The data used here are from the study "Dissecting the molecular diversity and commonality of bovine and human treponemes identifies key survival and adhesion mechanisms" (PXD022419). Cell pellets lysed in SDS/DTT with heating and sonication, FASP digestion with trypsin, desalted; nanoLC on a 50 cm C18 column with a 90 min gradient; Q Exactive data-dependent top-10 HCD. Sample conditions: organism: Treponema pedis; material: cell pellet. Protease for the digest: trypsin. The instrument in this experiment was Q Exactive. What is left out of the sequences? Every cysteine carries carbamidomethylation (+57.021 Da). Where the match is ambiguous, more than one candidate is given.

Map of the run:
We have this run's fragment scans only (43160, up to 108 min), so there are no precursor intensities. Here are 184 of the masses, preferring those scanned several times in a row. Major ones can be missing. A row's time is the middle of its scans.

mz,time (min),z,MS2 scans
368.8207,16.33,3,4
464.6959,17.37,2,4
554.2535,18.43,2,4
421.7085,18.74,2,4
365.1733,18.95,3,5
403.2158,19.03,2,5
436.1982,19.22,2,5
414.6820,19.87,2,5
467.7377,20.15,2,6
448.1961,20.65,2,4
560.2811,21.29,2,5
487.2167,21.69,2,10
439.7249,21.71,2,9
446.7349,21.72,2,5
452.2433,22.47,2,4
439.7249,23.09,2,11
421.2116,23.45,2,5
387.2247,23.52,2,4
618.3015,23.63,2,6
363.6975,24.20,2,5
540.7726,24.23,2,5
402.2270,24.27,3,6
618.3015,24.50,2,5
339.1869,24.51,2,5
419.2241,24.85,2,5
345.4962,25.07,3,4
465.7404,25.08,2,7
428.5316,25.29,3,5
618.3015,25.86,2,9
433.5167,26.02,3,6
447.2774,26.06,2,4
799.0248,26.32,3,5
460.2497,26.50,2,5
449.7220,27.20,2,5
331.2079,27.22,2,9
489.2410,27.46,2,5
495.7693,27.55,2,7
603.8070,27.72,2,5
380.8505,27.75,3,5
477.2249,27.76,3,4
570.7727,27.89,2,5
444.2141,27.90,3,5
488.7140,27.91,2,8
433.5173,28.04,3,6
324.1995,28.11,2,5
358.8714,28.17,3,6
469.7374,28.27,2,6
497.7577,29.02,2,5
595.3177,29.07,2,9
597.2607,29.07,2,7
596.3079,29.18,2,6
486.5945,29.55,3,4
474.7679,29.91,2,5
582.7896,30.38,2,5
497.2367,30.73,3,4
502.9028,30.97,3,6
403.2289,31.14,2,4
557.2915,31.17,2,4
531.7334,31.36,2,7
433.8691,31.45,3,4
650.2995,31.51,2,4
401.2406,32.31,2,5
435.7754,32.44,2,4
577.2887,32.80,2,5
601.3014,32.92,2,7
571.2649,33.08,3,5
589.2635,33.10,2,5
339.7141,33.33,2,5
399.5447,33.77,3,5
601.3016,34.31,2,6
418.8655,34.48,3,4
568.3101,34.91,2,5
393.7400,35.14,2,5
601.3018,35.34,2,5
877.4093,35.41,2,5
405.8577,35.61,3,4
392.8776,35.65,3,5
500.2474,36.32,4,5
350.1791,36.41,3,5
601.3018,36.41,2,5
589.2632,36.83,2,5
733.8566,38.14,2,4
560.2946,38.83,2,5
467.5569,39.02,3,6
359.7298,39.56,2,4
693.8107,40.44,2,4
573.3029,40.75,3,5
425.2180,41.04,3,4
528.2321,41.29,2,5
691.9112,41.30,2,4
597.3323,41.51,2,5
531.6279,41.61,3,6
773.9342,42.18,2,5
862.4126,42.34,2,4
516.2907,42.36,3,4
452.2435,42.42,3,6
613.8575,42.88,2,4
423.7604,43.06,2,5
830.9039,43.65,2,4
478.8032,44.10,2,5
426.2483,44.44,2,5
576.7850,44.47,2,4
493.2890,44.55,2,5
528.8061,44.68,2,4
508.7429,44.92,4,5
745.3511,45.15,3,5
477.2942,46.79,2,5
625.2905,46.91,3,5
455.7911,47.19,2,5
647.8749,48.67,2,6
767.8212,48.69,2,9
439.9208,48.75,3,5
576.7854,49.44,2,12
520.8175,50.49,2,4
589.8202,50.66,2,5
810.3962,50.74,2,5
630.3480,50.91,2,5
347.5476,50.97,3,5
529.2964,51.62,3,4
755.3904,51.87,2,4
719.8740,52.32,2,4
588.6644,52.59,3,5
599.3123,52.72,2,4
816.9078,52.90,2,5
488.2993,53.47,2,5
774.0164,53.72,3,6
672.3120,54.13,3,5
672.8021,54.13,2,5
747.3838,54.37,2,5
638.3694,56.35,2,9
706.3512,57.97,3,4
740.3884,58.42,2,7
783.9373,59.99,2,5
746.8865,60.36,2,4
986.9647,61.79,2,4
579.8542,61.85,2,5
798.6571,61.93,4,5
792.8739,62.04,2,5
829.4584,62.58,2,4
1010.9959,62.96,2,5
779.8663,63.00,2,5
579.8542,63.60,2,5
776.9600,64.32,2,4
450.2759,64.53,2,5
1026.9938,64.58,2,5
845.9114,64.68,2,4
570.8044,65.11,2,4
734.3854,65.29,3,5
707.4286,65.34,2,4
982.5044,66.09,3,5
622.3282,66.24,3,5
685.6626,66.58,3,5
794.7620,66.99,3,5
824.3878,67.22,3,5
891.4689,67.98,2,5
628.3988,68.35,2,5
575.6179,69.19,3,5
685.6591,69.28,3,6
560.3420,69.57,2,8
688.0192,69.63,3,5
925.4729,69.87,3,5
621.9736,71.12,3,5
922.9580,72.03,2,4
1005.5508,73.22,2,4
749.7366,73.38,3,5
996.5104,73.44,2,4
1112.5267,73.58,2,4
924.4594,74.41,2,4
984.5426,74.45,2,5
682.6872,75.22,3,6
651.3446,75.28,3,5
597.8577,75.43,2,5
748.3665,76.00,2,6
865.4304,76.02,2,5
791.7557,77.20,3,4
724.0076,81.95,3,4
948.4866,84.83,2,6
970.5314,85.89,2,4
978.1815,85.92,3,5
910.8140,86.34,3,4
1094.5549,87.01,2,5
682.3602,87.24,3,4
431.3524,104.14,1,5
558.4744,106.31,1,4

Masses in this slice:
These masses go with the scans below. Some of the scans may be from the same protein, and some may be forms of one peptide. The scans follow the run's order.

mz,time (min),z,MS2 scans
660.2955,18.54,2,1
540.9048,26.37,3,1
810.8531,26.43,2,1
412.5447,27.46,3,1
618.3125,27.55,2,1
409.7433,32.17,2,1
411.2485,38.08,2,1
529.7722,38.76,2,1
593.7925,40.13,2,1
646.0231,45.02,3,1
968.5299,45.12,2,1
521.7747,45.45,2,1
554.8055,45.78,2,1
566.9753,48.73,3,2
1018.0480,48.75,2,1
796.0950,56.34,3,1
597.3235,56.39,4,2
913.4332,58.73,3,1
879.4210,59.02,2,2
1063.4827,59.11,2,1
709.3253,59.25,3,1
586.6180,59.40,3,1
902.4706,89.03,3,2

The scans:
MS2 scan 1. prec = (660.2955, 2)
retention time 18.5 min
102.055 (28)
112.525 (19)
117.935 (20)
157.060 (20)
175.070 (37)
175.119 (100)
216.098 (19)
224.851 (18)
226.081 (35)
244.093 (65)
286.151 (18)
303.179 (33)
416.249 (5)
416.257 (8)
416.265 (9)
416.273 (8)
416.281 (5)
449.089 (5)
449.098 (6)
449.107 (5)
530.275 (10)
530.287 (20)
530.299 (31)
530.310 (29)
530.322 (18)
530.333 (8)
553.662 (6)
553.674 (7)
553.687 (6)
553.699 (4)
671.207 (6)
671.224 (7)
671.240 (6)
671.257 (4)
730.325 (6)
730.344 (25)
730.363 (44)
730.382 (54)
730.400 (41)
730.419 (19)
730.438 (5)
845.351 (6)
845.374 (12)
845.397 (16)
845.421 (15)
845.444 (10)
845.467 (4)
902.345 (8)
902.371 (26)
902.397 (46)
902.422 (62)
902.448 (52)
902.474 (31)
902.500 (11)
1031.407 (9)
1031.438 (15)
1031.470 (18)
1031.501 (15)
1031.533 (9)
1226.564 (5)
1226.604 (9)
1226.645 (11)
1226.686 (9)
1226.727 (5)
Peptide matches:
- SSNEGDAENIQR [high]
Explained peaks:
175.12	y1
303.18	y2
416.27	y3
530.31	y4
730.38	y6
845.42	y7
902.42	y8
1031.47	y9
175.07	b2
286.15	y2-17
157.06	b2-18
244.09	int. GDA
102.06	Imm-E

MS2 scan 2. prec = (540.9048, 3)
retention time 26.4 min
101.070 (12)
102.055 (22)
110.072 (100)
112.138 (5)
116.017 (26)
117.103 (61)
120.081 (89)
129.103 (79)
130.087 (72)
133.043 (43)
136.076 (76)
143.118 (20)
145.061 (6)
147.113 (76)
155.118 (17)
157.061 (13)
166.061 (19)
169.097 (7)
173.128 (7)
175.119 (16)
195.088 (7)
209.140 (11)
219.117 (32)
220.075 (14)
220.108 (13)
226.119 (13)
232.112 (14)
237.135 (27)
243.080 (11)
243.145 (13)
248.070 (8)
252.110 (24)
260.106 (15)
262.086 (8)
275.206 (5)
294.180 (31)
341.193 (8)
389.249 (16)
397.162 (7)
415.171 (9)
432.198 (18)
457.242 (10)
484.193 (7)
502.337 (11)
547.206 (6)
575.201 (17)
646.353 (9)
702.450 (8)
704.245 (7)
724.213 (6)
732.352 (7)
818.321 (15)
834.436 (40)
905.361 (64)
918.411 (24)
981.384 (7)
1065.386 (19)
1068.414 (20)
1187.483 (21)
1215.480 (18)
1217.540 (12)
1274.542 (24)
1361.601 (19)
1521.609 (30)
Peptide matches:
- VCSGGSSEREDYFK [high]
Explained peaks:
147.11	y1
294.18	y2
457.24	y3
1217.54	y10
1274.54	y11
1361.60	y12
1521.61	y13
260.11	b2
129.10	y1-18
130.09	y1-17
232.11	a2
102.06	Imm-E
120.08	Imm-F
133.04	Imm-C(cam)
136.08	Imm-Y
Looks chimeric with: HNYCETDSLINKK, 3+, precursor 541.26. Ions: b2 252.11, y2 275.21, y3 389.25, b3 415.17, y4 502.34, b4 575.20, y6 702.45, b5 704.25

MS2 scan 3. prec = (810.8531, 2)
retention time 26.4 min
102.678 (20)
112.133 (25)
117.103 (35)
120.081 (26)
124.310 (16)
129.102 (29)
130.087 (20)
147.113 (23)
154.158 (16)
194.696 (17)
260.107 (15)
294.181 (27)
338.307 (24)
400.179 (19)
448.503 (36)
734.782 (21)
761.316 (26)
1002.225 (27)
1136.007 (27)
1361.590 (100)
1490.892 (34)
The same neutral mass as scan 2, in a different charge state and at about the same time. The peaks in common include scan 2's b2, y1, y2 and y12.
Peptide matches:
- VCSGGSSEREDYFK [fairly high]
Explained peaks:
147.11	y1
294.18	y2
1361.59	y12
761.32	y13^2
260.11	b2
129.10	y1-18
130.09	y1-17
120.08	Imm-F

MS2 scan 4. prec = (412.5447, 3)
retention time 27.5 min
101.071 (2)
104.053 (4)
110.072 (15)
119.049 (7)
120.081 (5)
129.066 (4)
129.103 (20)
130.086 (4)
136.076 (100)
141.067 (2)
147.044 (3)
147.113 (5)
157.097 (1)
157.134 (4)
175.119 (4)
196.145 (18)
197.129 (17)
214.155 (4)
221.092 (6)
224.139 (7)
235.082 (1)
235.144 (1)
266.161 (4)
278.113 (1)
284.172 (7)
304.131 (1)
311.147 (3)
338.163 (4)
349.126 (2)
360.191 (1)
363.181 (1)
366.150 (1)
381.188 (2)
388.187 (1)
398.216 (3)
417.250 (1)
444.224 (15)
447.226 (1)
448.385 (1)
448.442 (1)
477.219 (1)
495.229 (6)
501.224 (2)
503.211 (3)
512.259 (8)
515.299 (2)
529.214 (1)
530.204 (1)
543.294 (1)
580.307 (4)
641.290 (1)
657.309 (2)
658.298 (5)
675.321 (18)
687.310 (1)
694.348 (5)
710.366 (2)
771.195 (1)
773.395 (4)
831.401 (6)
Peptide matches:
- QLYGVYNNHK [high]
Explained peaks:
147.11	y1
284.17	y2
398.22	y3
512.26	y4
675.32	y5
338.16	y5^2
831.40	y7
129.10	y1-18
130.09	y1-17
266.16	y2-18
381.19	y3-17
495.23	y4-17
658.30	y5-17
224.14	b2-18
388.19	b3-17
444.22	b4-18
543.29	b5-18
101.07	a1
214.16	a2
157.10	int. GV
221.09	int. YG
278.11	int. YN
366.15	int. NNH
529.21	int. YNNH
110.07	Imm-H
136.08	Imm-Y

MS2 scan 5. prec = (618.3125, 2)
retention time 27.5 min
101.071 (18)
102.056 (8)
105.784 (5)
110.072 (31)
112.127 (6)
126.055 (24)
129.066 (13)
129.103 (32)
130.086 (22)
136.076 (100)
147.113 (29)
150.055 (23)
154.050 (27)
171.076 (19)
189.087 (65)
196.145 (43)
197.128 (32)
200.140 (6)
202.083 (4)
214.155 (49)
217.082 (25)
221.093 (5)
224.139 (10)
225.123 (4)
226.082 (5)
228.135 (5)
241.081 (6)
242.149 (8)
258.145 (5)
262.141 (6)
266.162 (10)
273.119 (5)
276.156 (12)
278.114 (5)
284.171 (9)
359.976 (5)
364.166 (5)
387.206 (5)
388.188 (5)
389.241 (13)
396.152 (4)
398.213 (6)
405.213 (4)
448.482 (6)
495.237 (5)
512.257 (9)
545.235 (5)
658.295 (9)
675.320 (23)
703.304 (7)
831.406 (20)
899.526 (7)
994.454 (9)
Same neutral mass as scan 4, in a different charge state and at about the same time. Recurring here: scan 4's y1, y2, y3, y4, y5 and y7.
Peptide matches:
- QLYGVYNNHK [high]
Explained peaks:
147.11	y1
284.17	y2
398.21	y3
512.26	y4
675.32	y5
831.41	y7
242.15	b2
405.21	b3
129.10	y1-18
130.09	y1-17
266.16	y2-18
658.30	y5-17
224.14	b2-18
225.12	b2-17
387.21	b3-18
388.19	b3-17
101.07	a1
214.16	a2
221.09	int. YG
278.11	int. YN
110.07	Imm-H
136.08	Imm-Y

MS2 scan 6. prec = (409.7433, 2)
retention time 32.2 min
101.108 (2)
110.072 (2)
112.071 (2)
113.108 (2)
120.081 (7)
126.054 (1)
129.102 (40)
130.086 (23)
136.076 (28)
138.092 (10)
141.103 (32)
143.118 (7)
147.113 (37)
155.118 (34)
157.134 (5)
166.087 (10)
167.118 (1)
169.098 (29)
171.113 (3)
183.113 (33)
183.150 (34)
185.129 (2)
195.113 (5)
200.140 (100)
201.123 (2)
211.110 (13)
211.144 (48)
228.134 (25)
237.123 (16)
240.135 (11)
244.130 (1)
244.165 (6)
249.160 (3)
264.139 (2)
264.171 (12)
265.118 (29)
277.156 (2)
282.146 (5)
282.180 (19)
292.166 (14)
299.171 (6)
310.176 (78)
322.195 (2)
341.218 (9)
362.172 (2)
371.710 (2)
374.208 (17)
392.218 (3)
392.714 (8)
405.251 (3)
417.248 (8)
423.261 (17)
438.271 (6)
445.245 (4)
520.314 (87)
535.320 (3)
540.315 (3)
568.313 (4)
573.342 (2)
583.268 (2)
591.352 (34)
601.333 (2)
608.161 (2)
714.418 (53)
Peptide matches:
- NLAPLYK [high]
Explained peaks:
147.11	y1
310.18	y2
423.26	y3
520.31	y4
591.35	y5
228.13	b2
299.17	b3
129.10	y1-18
130.09	y1-17
292.17	y2-18
405.25	y3-18
211.11	b2-17
282.15	b3-17
200.14	a2
141.10	int. AP-28
157.13	int. LA-28
169.10	int. AP
183.15	int. PL-28
185.13	int. LA
211.14	int. PL
249.16	int. LY-28
277.16	int. LY
282.18	int. LAP
374.21	int. PLY
445.25	int. APLY
101.11	Imm-K
136.08	Imm-Y

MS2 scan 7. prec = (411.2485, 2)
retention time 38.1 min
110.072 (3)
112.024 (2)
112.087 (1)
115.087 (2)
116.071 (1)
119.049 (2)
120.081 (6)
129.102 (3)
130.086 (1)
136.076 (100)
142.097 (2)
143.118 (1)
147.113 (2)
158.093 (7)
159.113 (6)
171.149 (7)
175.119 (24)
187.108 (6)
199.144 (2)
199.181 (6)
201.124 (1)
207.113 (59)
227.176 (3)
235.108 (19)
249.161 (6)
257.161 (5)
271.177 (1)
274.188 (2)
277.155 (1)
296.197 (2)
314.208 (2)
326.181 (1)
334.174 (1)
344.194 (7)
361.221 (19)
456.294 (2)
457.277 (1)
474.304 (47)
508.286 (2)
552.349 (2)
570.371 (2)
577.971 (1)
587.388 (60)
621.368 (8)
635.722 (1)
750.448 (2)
Peptide matches:
- AYLLSVR [high]
Explained peaks:
175.12	y1
274.19	y2
361.22	y3
474.30	y4
587.39	y5
750.45	y6
235.11	b2
158.09	y1-17
257.16	y2-17
344.19	y3-17
456.29	y4-18
457.28	y4-17
207.11	a2
159.11	int. SV-28
187.11	int. SV
199.18	int. LL-28
201.12	int. LS
227.18	int. LL
249.16	int. YL-28
277.16	int. YL
296.20	int. LLS-18
314.21	int. LLS
112.09	Imm-R-17
136.08	Imm-Y

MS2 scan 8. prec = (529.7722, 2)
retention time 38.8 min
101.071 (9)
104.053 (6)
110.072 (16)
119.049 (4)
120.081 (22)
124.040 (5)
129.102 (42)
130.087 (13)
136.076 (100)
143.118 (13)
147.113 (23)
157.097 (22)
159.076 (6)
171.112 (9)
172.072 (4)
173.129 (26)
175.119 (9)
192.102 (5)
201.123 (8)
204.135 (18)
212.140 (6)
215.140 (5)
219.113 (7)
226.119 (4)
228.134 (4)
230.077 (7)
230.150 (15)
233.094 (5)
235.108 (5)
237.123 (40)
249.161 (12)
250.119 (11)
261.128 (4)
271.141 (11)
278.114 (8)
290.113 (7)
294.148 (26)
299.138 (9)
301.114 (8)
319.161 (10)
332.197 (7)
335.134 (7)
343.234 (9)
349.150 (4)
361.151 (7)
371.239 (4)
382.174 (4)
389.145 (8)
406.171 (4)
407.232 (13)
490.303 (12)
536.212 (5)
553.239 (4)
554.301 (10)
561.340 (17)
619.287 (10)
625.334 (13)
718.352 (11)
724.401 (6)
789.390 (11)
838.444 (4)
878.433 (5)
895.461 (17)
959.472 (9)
Peptide matches:
- VGNYAFLM[Oxidation]K [high]
Explained peaks:
147.11	y1
294.15	y2
407.23	y3
554.30	y4
625.33	y5
959.47	y8
157.10	b2
271.14	b3
130.09	y1-17
230.15	y2-64
343.23	y3-64
490.30	y4-64
561.34	y5-64
724.40	y6-64
838.44	y7-64
895.46	y8-64
129.10	a2
172.07	int. GN
219.11	int. AF
235.11	int. YA
250.12	int. NY-28
261.13	int. LM[Oxidation]
278.11	int. NY
332.20	int. AFL
335.13	int. GNY
349.15	int. NYA
382.17	int. YAF
406.17	int. GNYA
104.05	Imm-M
120.08	Imm-F
136.08	Imm-Y

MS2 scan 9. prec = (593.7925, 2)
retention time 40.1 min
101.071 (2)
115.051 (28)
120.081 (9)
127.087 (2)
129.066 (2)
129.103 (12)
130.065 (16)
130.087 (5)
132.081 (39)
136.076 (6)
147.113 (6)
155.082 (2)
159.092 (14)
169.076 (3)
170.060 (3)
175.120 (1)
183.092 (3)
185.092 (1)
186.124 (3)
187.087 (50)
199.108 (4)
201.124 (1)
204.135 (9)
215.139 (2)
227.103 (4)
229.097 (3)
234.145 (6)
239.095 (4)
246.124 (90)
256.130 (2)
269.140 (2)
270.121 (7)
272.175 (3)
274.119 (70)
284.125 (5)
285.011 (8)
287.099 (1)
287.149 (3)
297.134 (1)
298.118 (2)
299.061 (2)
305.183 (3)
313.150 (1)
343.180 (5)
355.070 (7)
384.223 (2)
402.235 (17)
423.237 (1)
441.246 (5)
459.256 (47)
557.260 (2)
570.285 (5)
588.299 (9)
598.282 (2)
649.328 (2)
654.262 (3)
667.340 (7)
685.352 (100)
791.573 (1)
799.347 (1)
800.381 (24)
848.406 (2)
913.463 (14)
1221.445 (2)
Peptide matches:
- SWIDPEGPTGK [high]
Explained peaks:
147.11	y1
204.14	y2
305.18	y3
402.24	y4
459.26	y5
588.30	y6
685.35	y7
343.18	y7^2
800.38	y8
913.46	y9
274.12	b2
129.10	y1-18
130.09	y1-17
186.12	y2-18
384.22	y4-18
441.25	y5-18
570.29	y6-18
667.34	y7-18
246.12	a2
127.09	int. GP-28
155.08	int. GP
199.11	int. PT
227.10	int. PE
256.13	int. GPT
284.13	int. PEG
313.15	int. GPTG
159.09	Imm-W

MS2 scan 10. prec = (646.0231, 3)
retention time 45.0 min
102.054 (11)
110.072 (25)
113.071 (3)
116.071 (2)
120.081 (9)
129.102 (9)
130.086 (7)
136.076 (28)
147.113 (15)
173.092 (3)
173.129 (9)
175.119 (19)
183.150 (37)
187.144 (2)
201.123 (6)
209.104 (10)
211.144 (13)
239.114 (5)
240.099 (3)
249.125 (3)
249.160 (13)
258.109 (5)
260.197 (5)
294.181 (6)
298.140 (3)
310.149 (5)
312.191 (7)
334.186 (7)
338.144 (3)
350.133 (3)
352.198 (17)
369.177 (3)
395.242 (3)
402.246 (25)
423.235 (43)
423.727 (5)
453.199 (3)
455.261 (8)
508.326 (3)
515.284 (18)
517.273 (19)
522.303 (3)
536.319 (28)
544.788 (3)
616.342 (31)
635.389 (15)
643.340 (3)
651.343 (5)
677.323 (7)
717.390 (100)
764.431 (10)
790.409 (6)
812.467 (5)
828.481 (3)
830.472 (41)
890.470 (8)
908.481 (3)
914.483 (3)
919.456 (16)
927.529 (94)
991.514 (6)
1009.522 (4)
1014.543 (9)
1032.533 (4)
Peptide matches:
- ITHALVESGTPLTVDNLR [high]
Explained peaks:
175.12	y1
402.25	y3
517.27	y4
616.34	y5
717.39	y6
830.47	y7
927.53	y8
651.34	y12^2
352.20	b3
423.24	b4
536.32	b5
635.39	b6
764.43	b7
908.48	b9
812.47	y7-18
455.26	y8-18^2
334.19	b3-18
890.47	b9-18
991.51	b10-18
544.79	b11-18^2
187.14	a2
395.24	a4
508.33	a5
173.13	int. TV-28
183.15	int. PL-28
201.12	int. TV
209.10	int. HA
211.14	int. PL
239.11	int. TH
294.18	int. TPL-18
310.15	int. THA
312.19	int. TPL
102.05	Imm-E
110.07	Imm-H

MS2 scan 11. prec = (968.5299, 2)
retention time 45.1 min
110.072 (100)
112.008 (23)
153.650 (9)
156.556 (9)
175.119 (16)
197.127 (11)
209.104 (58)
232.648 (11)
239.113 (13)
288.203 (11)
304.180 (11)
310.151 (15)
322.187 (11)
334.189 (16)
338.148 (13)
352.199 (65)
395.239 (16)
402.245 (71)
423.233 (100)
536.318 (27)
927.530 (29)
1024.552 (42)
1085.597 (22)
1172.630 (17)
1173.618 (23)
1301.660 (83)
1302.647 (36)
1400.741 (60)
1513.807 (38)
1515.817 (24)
Same neutral mass as scan 10, at another charge and at about the same time. Recurring here: scan 10's b3, b4, b5, y1, y3 and y8.
Peptide matches:
- ITHALVESGTPLTVDNLR [high]
Explained peaks:
175.12	y1
288.20	y2
402.25	y3
927.53	y8
1085.60	y10
1172.63	y11
1301.66	y12
1400.74	y13
1513.81	y14
352.20	b3
423.23	b4
536.32	b5
197.13	b2-18
334.19	b3-18
395.24	a4
209.10	int. HA
239.11	int. TH
310.15	int. THA
322.19	int. HAL
110.07	Imm-H

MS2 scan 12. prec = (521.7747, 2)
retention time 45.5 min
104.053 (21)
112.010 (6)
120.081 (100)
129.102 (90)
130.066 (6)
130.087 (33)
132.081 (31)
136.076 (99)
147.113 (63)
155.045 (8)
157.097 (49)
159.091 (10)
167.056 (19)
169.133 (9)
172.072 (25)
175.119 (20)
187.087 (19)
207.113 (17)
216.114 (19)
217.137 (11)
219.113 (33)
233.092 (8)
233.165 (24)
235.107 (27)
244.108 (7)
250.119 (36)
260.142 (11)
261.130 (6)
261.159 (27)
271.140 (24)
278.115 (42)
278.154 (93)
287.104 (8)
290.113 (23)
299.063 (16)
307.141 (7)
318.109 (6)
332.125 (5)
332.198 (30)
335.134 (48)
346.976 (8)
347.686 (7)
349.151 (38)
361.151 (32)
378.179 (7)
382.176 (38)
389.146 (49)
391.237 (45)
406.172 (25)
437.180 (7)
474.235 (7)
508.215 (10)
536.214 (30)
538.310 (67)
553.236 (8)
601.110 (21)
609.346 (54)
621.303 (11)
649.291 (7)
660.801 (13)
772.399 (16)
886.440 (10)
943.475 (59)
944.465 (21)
Compared with scan 8, this peptide measures about 15.99 Da lighter. Shared peaks include scan 8's b2, b3 and y1. Moved by the same mass: scan 8's y2 to 278.15, y3 to 391.24, y4 to 538.31, y5 to 609.35, y8 to 943.48.
Peptide matches:
- VGNYAFLMK [high]
Explained peaks:
147.11	y1
278.15	y2
391.24	y3
538.31	y4
609.35	y5
772.40	y6
886.44	y7
943.48	y8
157.10	b2
271.14	b3
130.09	y1-17
260.14	y2-18
261.13	y2-17
129.10	a2
172.07	int. GN
207.11	int. YA-28
219.11	int. AF
233.17	int. FL-28
235.11	int. YA
250.12	int. NY-28
261.16	int. FL
278.12	int. NY
332.20	int. AFL
335.13	int. GNY
349.15	int. NYA
382.18	int. YAF
406.17	int. GNYA
104.05	Imm-M
120.08	Imm-F
136.08	Imm-Y

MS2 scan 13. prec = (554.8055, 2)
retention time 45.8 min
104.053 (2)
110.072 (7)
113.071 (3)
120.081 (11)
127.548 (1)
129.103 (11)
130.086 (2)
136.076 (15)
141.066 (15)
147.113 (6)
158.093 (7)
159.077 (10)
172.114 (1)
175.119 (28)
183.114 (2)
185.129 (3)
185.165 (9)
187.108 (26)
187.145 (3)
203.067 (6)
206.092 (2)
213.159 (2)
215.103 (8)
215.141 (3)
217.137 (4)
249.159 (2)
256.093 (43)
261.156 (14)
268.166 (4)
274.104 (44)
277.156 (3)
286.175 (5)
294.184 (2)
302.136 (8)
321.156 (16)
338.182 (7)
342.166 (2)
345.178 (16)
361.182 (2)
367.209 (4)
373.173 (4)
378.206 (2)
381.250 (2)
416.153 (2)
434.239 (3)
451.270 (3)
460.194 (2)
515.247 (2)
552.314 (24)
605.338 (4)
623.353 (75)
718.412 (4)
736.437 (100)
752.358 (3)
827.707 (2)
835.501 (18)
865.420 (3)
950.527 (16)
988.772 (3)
Peptide matches:
- ASDVLATLYR [high]
Explained peaks:
175.12	y1
338.18	y2
451.27	y3
552.31	y4
623.35	y5
736.44	y6
835.50	y7
950.53	y8
159.08	b2
274.10	b3
373.17	b4
158.09	y1-17
321.16	y2-17
434.24	y3-17
605.34	y5-18
141.07	b2-18
256.09	b3-18
345.18	a4
185.13	int. LA
185.17	int. VL-28
187.11	int. DV-28
187.15	int. TL-28
203.07	int. SD
213.16	int. VL
215.10	int. DV
215.14	int. TL
249.16	int. LY-28
268.17	int. LAT-18
277.16	int. LY
286.18	int. LAT
302.14	int. SDV
136.08	Imm-Y

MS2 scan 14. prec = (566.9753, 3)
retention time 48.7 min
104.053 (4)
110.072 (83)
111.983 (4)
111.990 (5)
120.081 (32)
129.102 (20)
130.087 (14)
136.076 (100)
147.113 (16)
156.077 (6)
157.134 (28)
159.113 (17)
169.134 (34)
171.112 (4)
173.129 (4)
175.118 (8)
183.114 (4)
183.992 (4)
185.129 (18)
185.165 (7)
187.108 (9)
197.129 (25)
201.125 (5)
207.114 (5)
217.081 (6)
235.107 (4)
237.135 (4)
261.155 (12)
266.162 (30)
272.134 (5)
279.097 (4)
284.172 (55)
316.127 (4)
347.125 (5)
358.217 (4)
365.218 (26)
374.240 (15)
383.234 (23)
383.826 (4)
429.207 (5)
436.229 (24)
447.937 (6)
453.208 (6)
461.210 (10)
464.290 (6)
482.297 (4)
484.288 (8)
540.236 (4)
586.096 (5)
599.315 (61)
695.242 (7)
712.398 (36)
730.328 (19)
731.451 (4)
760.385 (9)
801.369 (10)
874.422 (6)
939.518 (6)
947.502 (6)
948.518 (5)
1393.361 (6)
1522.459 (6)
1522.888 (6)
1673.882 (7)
Peptide matches:
- VPVSVYDNLIDTVHK [high]
Explained peaks:
147.11	y1
284.17	y2
484.29	y4
599.32	y5
712.40	y6
939.52	y8
197.13	b2
383.23	b4
482.30	b5
760.39	b7
874.42	b8
129.10	y1-18
130.09	y1-17
266.16	y2-18
365.22	b4-18
464.29	b5-18
169.13	a2
159.11	int. VS-28
173.13	int. TV-28
183.11	int. TV-18
187.11	int. VS
201.13	int. TV
217.08	int. DT
237.14	int. VH
279.10	int. YD
453.21	int. DTVH
110.07	Imm-H
136.08	Imm-Y

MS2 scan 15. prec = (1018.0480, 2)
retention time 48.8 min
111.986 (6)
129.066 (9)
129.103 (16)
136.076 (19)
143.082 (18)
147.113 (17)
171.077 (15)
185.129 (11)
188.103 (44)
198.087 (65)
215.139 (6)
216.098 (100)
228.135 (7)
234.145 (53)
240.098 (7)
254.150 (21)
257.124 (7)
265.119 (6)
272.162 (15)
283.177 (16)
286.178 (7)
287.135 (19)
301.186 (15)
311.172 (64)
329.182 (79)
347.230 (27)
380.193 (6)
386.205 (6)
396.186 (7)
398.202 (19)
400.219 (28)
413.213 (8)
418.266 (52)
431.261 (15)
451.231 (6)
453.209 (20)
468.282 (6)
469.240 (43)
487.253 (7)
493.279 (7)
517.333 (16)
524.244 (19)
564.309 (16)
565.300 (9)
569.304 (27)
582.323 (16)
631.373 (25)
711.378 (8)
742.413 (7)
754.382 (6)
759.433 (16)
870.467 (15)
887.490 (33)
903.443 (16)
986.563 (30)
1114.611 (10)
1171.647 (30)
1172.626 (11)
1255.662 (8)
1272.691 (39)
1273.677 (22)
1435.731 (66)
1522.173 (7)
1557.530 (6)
Peptide matches:
- NTIASLYTGQVQQNVALSK [high]
Explained peaks:
147.11	y1
234.15	y2
347.23	y3
418.27	y4
517.33	y5
631.37	y6
759.43	y7
887.49	y8
986.56	y9
1114.61	y10
1171.65	y11
1272.69	y12
1435.73	y13
216.10	b2
329.18	b3
400.22	b4
487.25	b5
129.10	y1-18
742.41	y7-17
870.47	y8-17
1255.66	y12-17
198.09	b2-18
311.17	b3-18
469.24	b5-18
582.32	b6-18
903.44	b9-18
188.10	a2
301.19	a3
185.13	int. IA
215.14	int. TI
228.14	int. QV
254.15	int. IAS-18
257.12	int. QQ
265.12	int. YT
272.16	int. IAS
286.18	int. TIA
287.14	int. TGQ
386.21	int. TGQV
413.21	int. GQVQ
136.08	Imm-Y

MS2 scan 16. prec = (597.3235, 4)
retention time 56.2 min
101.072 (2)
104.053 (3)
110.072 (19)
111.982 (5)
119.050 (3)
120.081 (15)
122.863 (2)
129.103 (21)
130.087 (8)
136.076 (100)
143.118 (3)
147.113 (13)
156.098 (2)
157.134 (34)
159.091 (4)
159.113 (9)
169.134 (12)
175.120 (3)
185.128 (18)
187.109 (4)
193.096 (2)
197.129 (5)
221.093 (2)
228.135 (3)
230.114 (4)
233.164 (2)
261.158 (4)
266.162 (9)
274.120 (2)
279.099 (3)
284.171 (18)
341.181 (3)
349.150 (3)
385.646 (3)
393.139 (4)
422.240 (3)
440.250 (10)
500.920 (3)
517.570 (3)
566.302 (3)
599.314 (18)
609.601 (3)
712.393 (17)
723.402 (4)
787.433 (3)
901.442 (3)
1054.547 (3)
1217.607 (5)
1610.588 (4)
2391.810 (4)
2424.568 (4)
Relative to scan 14, this peptide measures about 687.36 Da heavier. Shared peaks include that scan's y1, y2, y5 and y6.
Peptide matches:
- ALYPDKVPVSVYDNLIDTVHK [fairly high]
Explained peaks:
147.11	y1
284.17	y2
599.31	y5
712.39	y6
1054.55	y9
1217.61	y10
185.13	b2
787.43	b7
129.10	y1-18
130.09	y1-17
266.16	y2-18
157.13	a2
159.11	int. VS-28
169.13	int. VP-28
187.11	int. VS
197.13	int. VP
228.14	int. NL
279.10	int. YD
341.18	int. PDK
393.14	int. YDN
440.25	int. PDKV
110.07	Imm-H
136.08	Imm-Y

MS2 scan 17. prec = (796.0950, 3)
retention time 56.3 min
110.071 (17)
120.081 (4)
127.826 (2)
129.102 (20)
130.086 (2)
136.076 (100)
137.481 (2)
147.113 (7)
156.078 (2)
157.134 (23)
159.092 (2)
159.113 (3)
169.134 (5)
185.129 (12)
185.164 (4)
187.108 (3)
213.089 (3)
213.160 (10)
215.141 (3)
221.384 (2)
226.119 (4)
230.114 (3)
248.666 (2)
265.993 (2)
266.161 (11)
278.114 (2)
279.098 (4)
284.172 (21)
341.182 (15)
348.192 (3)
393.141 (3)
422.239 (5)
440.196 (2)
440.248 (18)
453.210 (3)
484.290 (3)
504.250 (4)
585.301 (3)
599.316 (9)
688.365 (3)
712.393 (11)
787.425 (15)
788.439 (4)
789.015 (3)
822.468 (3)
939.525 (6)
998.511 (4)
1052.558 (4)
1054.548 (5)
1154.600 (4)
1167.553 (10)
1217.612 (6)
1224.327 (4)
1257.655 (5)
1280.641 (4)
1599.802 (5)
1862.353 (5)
Same neutral mass as scan 16, in a different charge state and at about the same time. Shared peaks include scan 16's b2, b7, y1, y2, y5, y6, y9 and y10.
Peptide matches:
- ALYPDKVPVSVYDNLIDTVHK [high]
Explained peaks:
147.11	y1
284.17	y2
484.29	y4
599.32	y5
712.39	y6
939.53	y8
1054.55	y9
1217.61	y10
185.13	b2
348.19	b3
688.37	b6
787.43	b7
129.10	y1-18
130.09	y1-17
266.16	y2-18
157.13	a2
159.11	int. VS-28
187.11	int. VS
279.10	int. YD
341.18	int. PDK
393.14	int. YDN
440.25	int. PDKV
453.21	int. DTVH
110.07	Imm-H
136.08	Imm-Y

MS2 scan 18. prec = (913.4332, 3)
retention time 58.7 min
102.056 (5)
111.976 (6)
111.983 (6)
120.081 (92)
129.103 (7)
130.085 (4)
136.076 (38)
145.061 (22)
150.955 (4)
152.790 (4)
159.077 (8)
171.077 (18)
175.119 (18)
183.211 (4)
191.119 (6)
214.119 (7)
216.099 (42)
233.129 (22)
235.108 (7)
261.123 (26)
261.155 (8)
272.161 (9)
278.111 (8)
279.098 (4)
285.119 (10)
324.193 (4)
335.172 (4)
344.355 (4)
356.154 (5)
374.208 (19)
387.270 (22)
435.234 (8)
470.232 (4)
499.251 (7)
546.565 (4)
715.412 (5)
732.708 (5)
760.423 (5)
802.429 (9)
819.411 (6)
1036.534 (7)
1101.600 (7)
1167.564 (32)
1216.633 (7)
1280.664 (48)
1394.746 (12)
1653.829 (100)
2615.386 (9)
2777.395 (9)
Peptide matches:
- SGAFSAGGYDGDPYILMNYKEDVIR [fairly high]
Explained peaks:
175.12	y1
387.27	y3
1036.53	y8
1167.56	y9
1280.66	y10
145.06	b2
216.10	b3
159.08	int. SA
233.13	int. PY-28
235.11	int. FS
261.12	int. PY
278.11	int. NY
279.10	int. YD
374.21	int. PYI
120.08	Imm-F
136.08	Imm-Y

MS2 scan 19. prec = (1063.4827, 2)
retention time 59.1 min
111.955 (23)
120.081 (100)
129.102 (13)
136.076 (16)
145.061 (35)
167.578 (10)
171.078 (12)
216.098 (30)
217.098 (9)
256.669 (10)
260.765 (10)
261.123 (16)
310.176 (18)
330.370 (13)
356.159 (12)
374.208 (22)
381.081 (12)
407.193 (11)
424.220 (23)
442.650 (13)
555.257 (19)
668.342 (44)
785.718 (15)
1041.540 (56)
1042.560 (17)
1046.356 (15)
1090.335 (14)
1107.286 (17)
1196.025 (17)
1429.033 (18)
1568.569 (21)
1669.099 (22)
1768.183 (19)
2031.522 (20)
Relative to scan 18, this peptide measures about 612.33 Da lighter. Shared peaks include scan 18's b2 and b3. Moved by the same mass: scan 18's y10 to 668.34 (y5 here).
Peptide matches:
- SGAFSAGGYDGDPYILMNYK [fairly high]
Explained peaks:
310.18	y2
424.22	y3
555.26	y4
668.34	y5
1041.54	y8
145.06	b2
216.10	b3
129.10	y1-18
407.19	y3-17
261.12	int. PY
374.21	int. PYI
120.08	Imm-F
136.08	Imm-Y

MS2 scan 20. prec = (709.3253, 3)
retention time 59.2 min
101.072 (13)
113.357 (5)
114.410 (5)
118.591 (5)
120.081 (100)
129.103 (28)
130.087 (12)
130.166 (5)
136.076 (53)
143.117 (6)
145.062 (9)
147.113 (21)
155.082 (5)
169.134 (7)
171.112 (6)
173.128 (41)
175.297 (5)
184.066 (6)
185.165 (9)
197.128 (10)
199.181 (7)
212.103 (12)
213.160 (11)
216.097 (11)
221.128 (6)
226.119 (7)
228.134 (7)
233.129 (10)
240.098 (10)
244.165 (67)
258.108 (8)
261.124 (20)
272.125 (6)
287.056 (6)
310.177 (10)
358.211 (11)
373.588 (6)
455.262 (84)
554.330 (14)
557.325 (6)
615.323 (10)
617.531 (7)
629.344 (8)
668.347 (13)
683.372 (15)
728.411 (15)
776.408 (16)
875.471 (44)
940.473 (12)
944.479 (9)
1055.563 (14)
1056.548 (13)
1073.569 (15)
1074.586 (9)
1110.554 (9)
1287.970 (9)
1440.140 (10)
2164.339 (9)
Same neutral mass as scan 19, in a different charge state and at about the same time. Recurring here: scan 19's b2, b3, y2 and y5.
Peptide matches:
- SGAFSAGGYDGDPYILMNYK [fairly high]
Explained peaks:
147.11	y1
310.18	y2
668.35	y5
944.48	y7
145.06	b2
216.10	b3
129.10	y1-18
130.09	y1-17
120.08	Imm-F
136.08	Imm-Y
Looks chimeric with: VPFRDIFPTIEQEVPNPK, 3+, precursor 709.38. Ions: b2 197.13, y2 244.17, y3 358.21, y4 455.26, y5 554.33, b5 615.32, y6 683.37, b6 728.41, y8 940.47

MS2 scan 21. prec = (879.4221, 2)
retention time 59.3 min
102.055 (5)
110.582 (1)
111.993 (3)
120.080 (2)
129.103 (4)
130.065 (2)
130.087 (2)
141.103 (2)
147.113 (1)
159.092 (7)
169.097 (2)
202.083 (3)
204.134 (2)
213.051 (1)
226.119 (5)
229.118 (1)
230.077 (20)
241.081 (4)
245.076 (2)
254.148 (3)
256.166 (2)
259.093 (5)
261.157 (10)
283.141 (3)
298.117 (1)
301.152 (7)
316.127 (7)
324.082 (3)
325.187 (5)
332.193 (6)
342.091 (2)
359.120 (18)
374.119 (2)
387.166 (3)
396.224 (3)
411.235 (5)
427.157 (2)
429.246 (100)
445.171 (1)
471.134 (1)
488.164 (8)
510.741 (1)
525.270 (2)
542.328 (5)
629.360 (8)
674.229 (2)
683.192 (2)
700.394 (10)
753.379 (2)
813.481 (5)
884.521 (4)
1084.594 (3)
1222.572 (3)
Peptide matches:
- NDEEWEAALASIPAGGK [high]
Explained peaks:
147.11	y1
204.13	y2
261.16	y3
332.19	y4
429.25	y5
542.33	y6
629.36	y7
700.39	y8
813.48	y9
884.52	y10
1084.59	y12
230.08	b2
359.12	b3
488.16	b4
129.10	y1-18
130.09	y1-17
213.05	b2-17
342.09	b3-17
471.13	b4-17
202.08	a2
141.10	int. PA-28
169.10	int. PA
226.12	int. PAG
241.08	int. EE-18
245.08	int. DE
256.17	int. AAL
259.09	int. EE
283.14	int. PAGG
298.12	int. EW-18
316.13	int. EW
374.12	int. DEE
387.17	int. WEA
445.17	int. EEW
102.06	Imm-E
159.09	Imm-W

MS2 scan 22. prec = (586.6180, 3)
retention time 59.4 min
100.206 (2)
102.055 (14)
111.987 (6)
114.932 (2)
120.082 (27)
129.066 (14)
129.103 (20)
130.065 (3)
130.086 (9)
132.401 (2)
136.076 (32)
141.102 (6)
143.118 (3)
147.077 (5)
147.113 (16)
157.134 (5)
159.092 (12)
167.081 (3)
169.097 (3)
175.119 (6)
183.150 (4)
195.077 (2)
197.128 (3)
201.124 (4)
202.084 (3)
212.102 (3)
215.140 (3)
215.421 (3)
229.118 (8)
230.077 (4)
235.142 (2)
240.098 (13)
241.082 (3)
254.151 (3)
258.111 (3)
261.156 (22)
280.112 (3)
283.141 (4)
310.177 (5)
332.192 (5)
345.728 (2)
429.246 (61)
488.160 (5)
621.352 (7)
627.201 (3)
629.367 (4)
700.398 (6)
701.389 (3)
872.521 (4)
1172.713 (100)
The same neutral mass as scan 21, at another charge and at about the same time. Recurring here: that scan's b2, b4, y1, y3, y4, y5, y7 and y8.
Peptide matches:
- NDEEWEAALASIPAGGK [high]
Explained peaks:
147.11	y1
261.16	y3
332.19	y4
429.25	y5
629.37	y7
700.40	y8
230.08	b2
488.16	b4
129.10	y1-18
130.09	y1-17
202.08	a2
283.14	int. PAGG
102.06	Imm-E
159.09	Imm-W

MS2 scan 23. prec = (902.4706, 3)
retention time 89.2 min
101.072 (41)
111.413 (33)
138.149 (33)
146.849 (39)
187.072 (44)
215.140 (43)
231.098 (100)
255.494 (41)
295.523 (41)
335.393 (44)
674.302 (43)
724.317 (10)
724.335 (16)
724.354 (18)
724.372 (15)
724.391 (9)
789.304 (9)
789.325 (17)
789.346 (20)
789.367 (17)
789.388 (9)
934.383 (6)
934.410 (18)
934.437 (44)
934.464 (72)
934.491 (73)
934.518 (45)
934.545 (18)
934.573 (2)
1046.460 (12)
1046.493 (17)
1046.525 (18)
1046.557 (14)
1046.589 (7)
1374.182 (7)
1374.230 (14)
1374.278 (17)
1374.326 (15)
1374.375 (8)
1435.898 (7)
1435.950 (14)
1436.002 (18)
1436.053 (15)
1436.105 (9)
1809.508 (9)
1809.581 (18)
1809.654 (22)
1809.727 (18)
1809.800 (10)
Peptide matches:
- ITPYNEAVDIITEALQPLGEEYVK [low]
Explained peaks:
724.35	y6
934.49	y8
215.14	b2
789.39	b7
101.07	Imm-Q

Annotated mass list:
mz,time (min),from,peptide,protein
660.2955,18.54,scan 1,SSNEGDAENIQR,pepF
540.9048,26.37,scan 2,VCSGGSSEREDYFK,pepF
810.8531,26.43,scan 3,VCSGGSSEREDYFK,pepF
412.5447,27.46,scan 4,QLYGVYNNHK,pepF
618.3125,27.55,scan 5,QLYGVYNNHK,pepF
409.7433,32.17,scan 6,NLAPLYK,pepF
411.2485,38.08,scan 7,AYLLSVR,pepF
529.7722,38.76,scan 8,VGNYAFLM[Oxidation]K,pepF
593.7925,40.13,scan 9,SWIDPEGPTGK,pepF
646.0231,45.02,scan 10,ITHALVESGTPLTVDNLR,pepF
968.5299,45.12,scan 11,ITHALVESGTPLTVDNLR,pepF
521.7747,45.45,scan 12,VGNYAFLMK,pepF
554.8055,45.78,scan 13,ASDVLATLYR,pepF
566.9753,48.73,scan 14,VPVSVYDNLIDTVHK,pepF
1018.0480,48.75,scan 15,NTIASLYTGQVQQNVALSK,pepF
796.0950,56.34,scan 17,ALYPDKVPVSVYDNLIDTVHK,pepF
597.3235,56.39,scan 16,ALYPDKVPVSVYDNLIDTVHK,pepF
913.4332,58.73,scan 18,SGAFSAGGYDGDPYILMNYKEDVIR,pepF
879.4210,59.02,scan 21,NDEEWEAALASIPAGGK,pepF
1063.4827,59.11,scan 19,SGAFSAGGYDGDPYILMNYK,pepF
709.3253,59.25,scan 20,SGAFSAGGYDGDPYILMNYK,pepF
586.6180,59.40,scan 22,NDEEWEAALASIPAGGK,pepF
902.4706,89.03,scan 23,ITPYNEAVDIITEALQPLGEEYVK (uncertain),"pepF, if the peptide is right"

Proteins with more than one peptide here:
- Scans 1, 2, 3, 4, 5, 6, 7, 8, 9, 10, 11, 12, 13, 14, 15, 16, 17, 18, 19, 20, 21 and 22: 15 peptides of Oligopeptidase F (pepF, S5ZZB5, Treponema pedis). These scans cover residues 26-42, 79-99, 131-141, 228-256, 267-294, 368-392, 452-468, 478-495 and 549-562 of its 612 residues. Scan 23 may belong here too.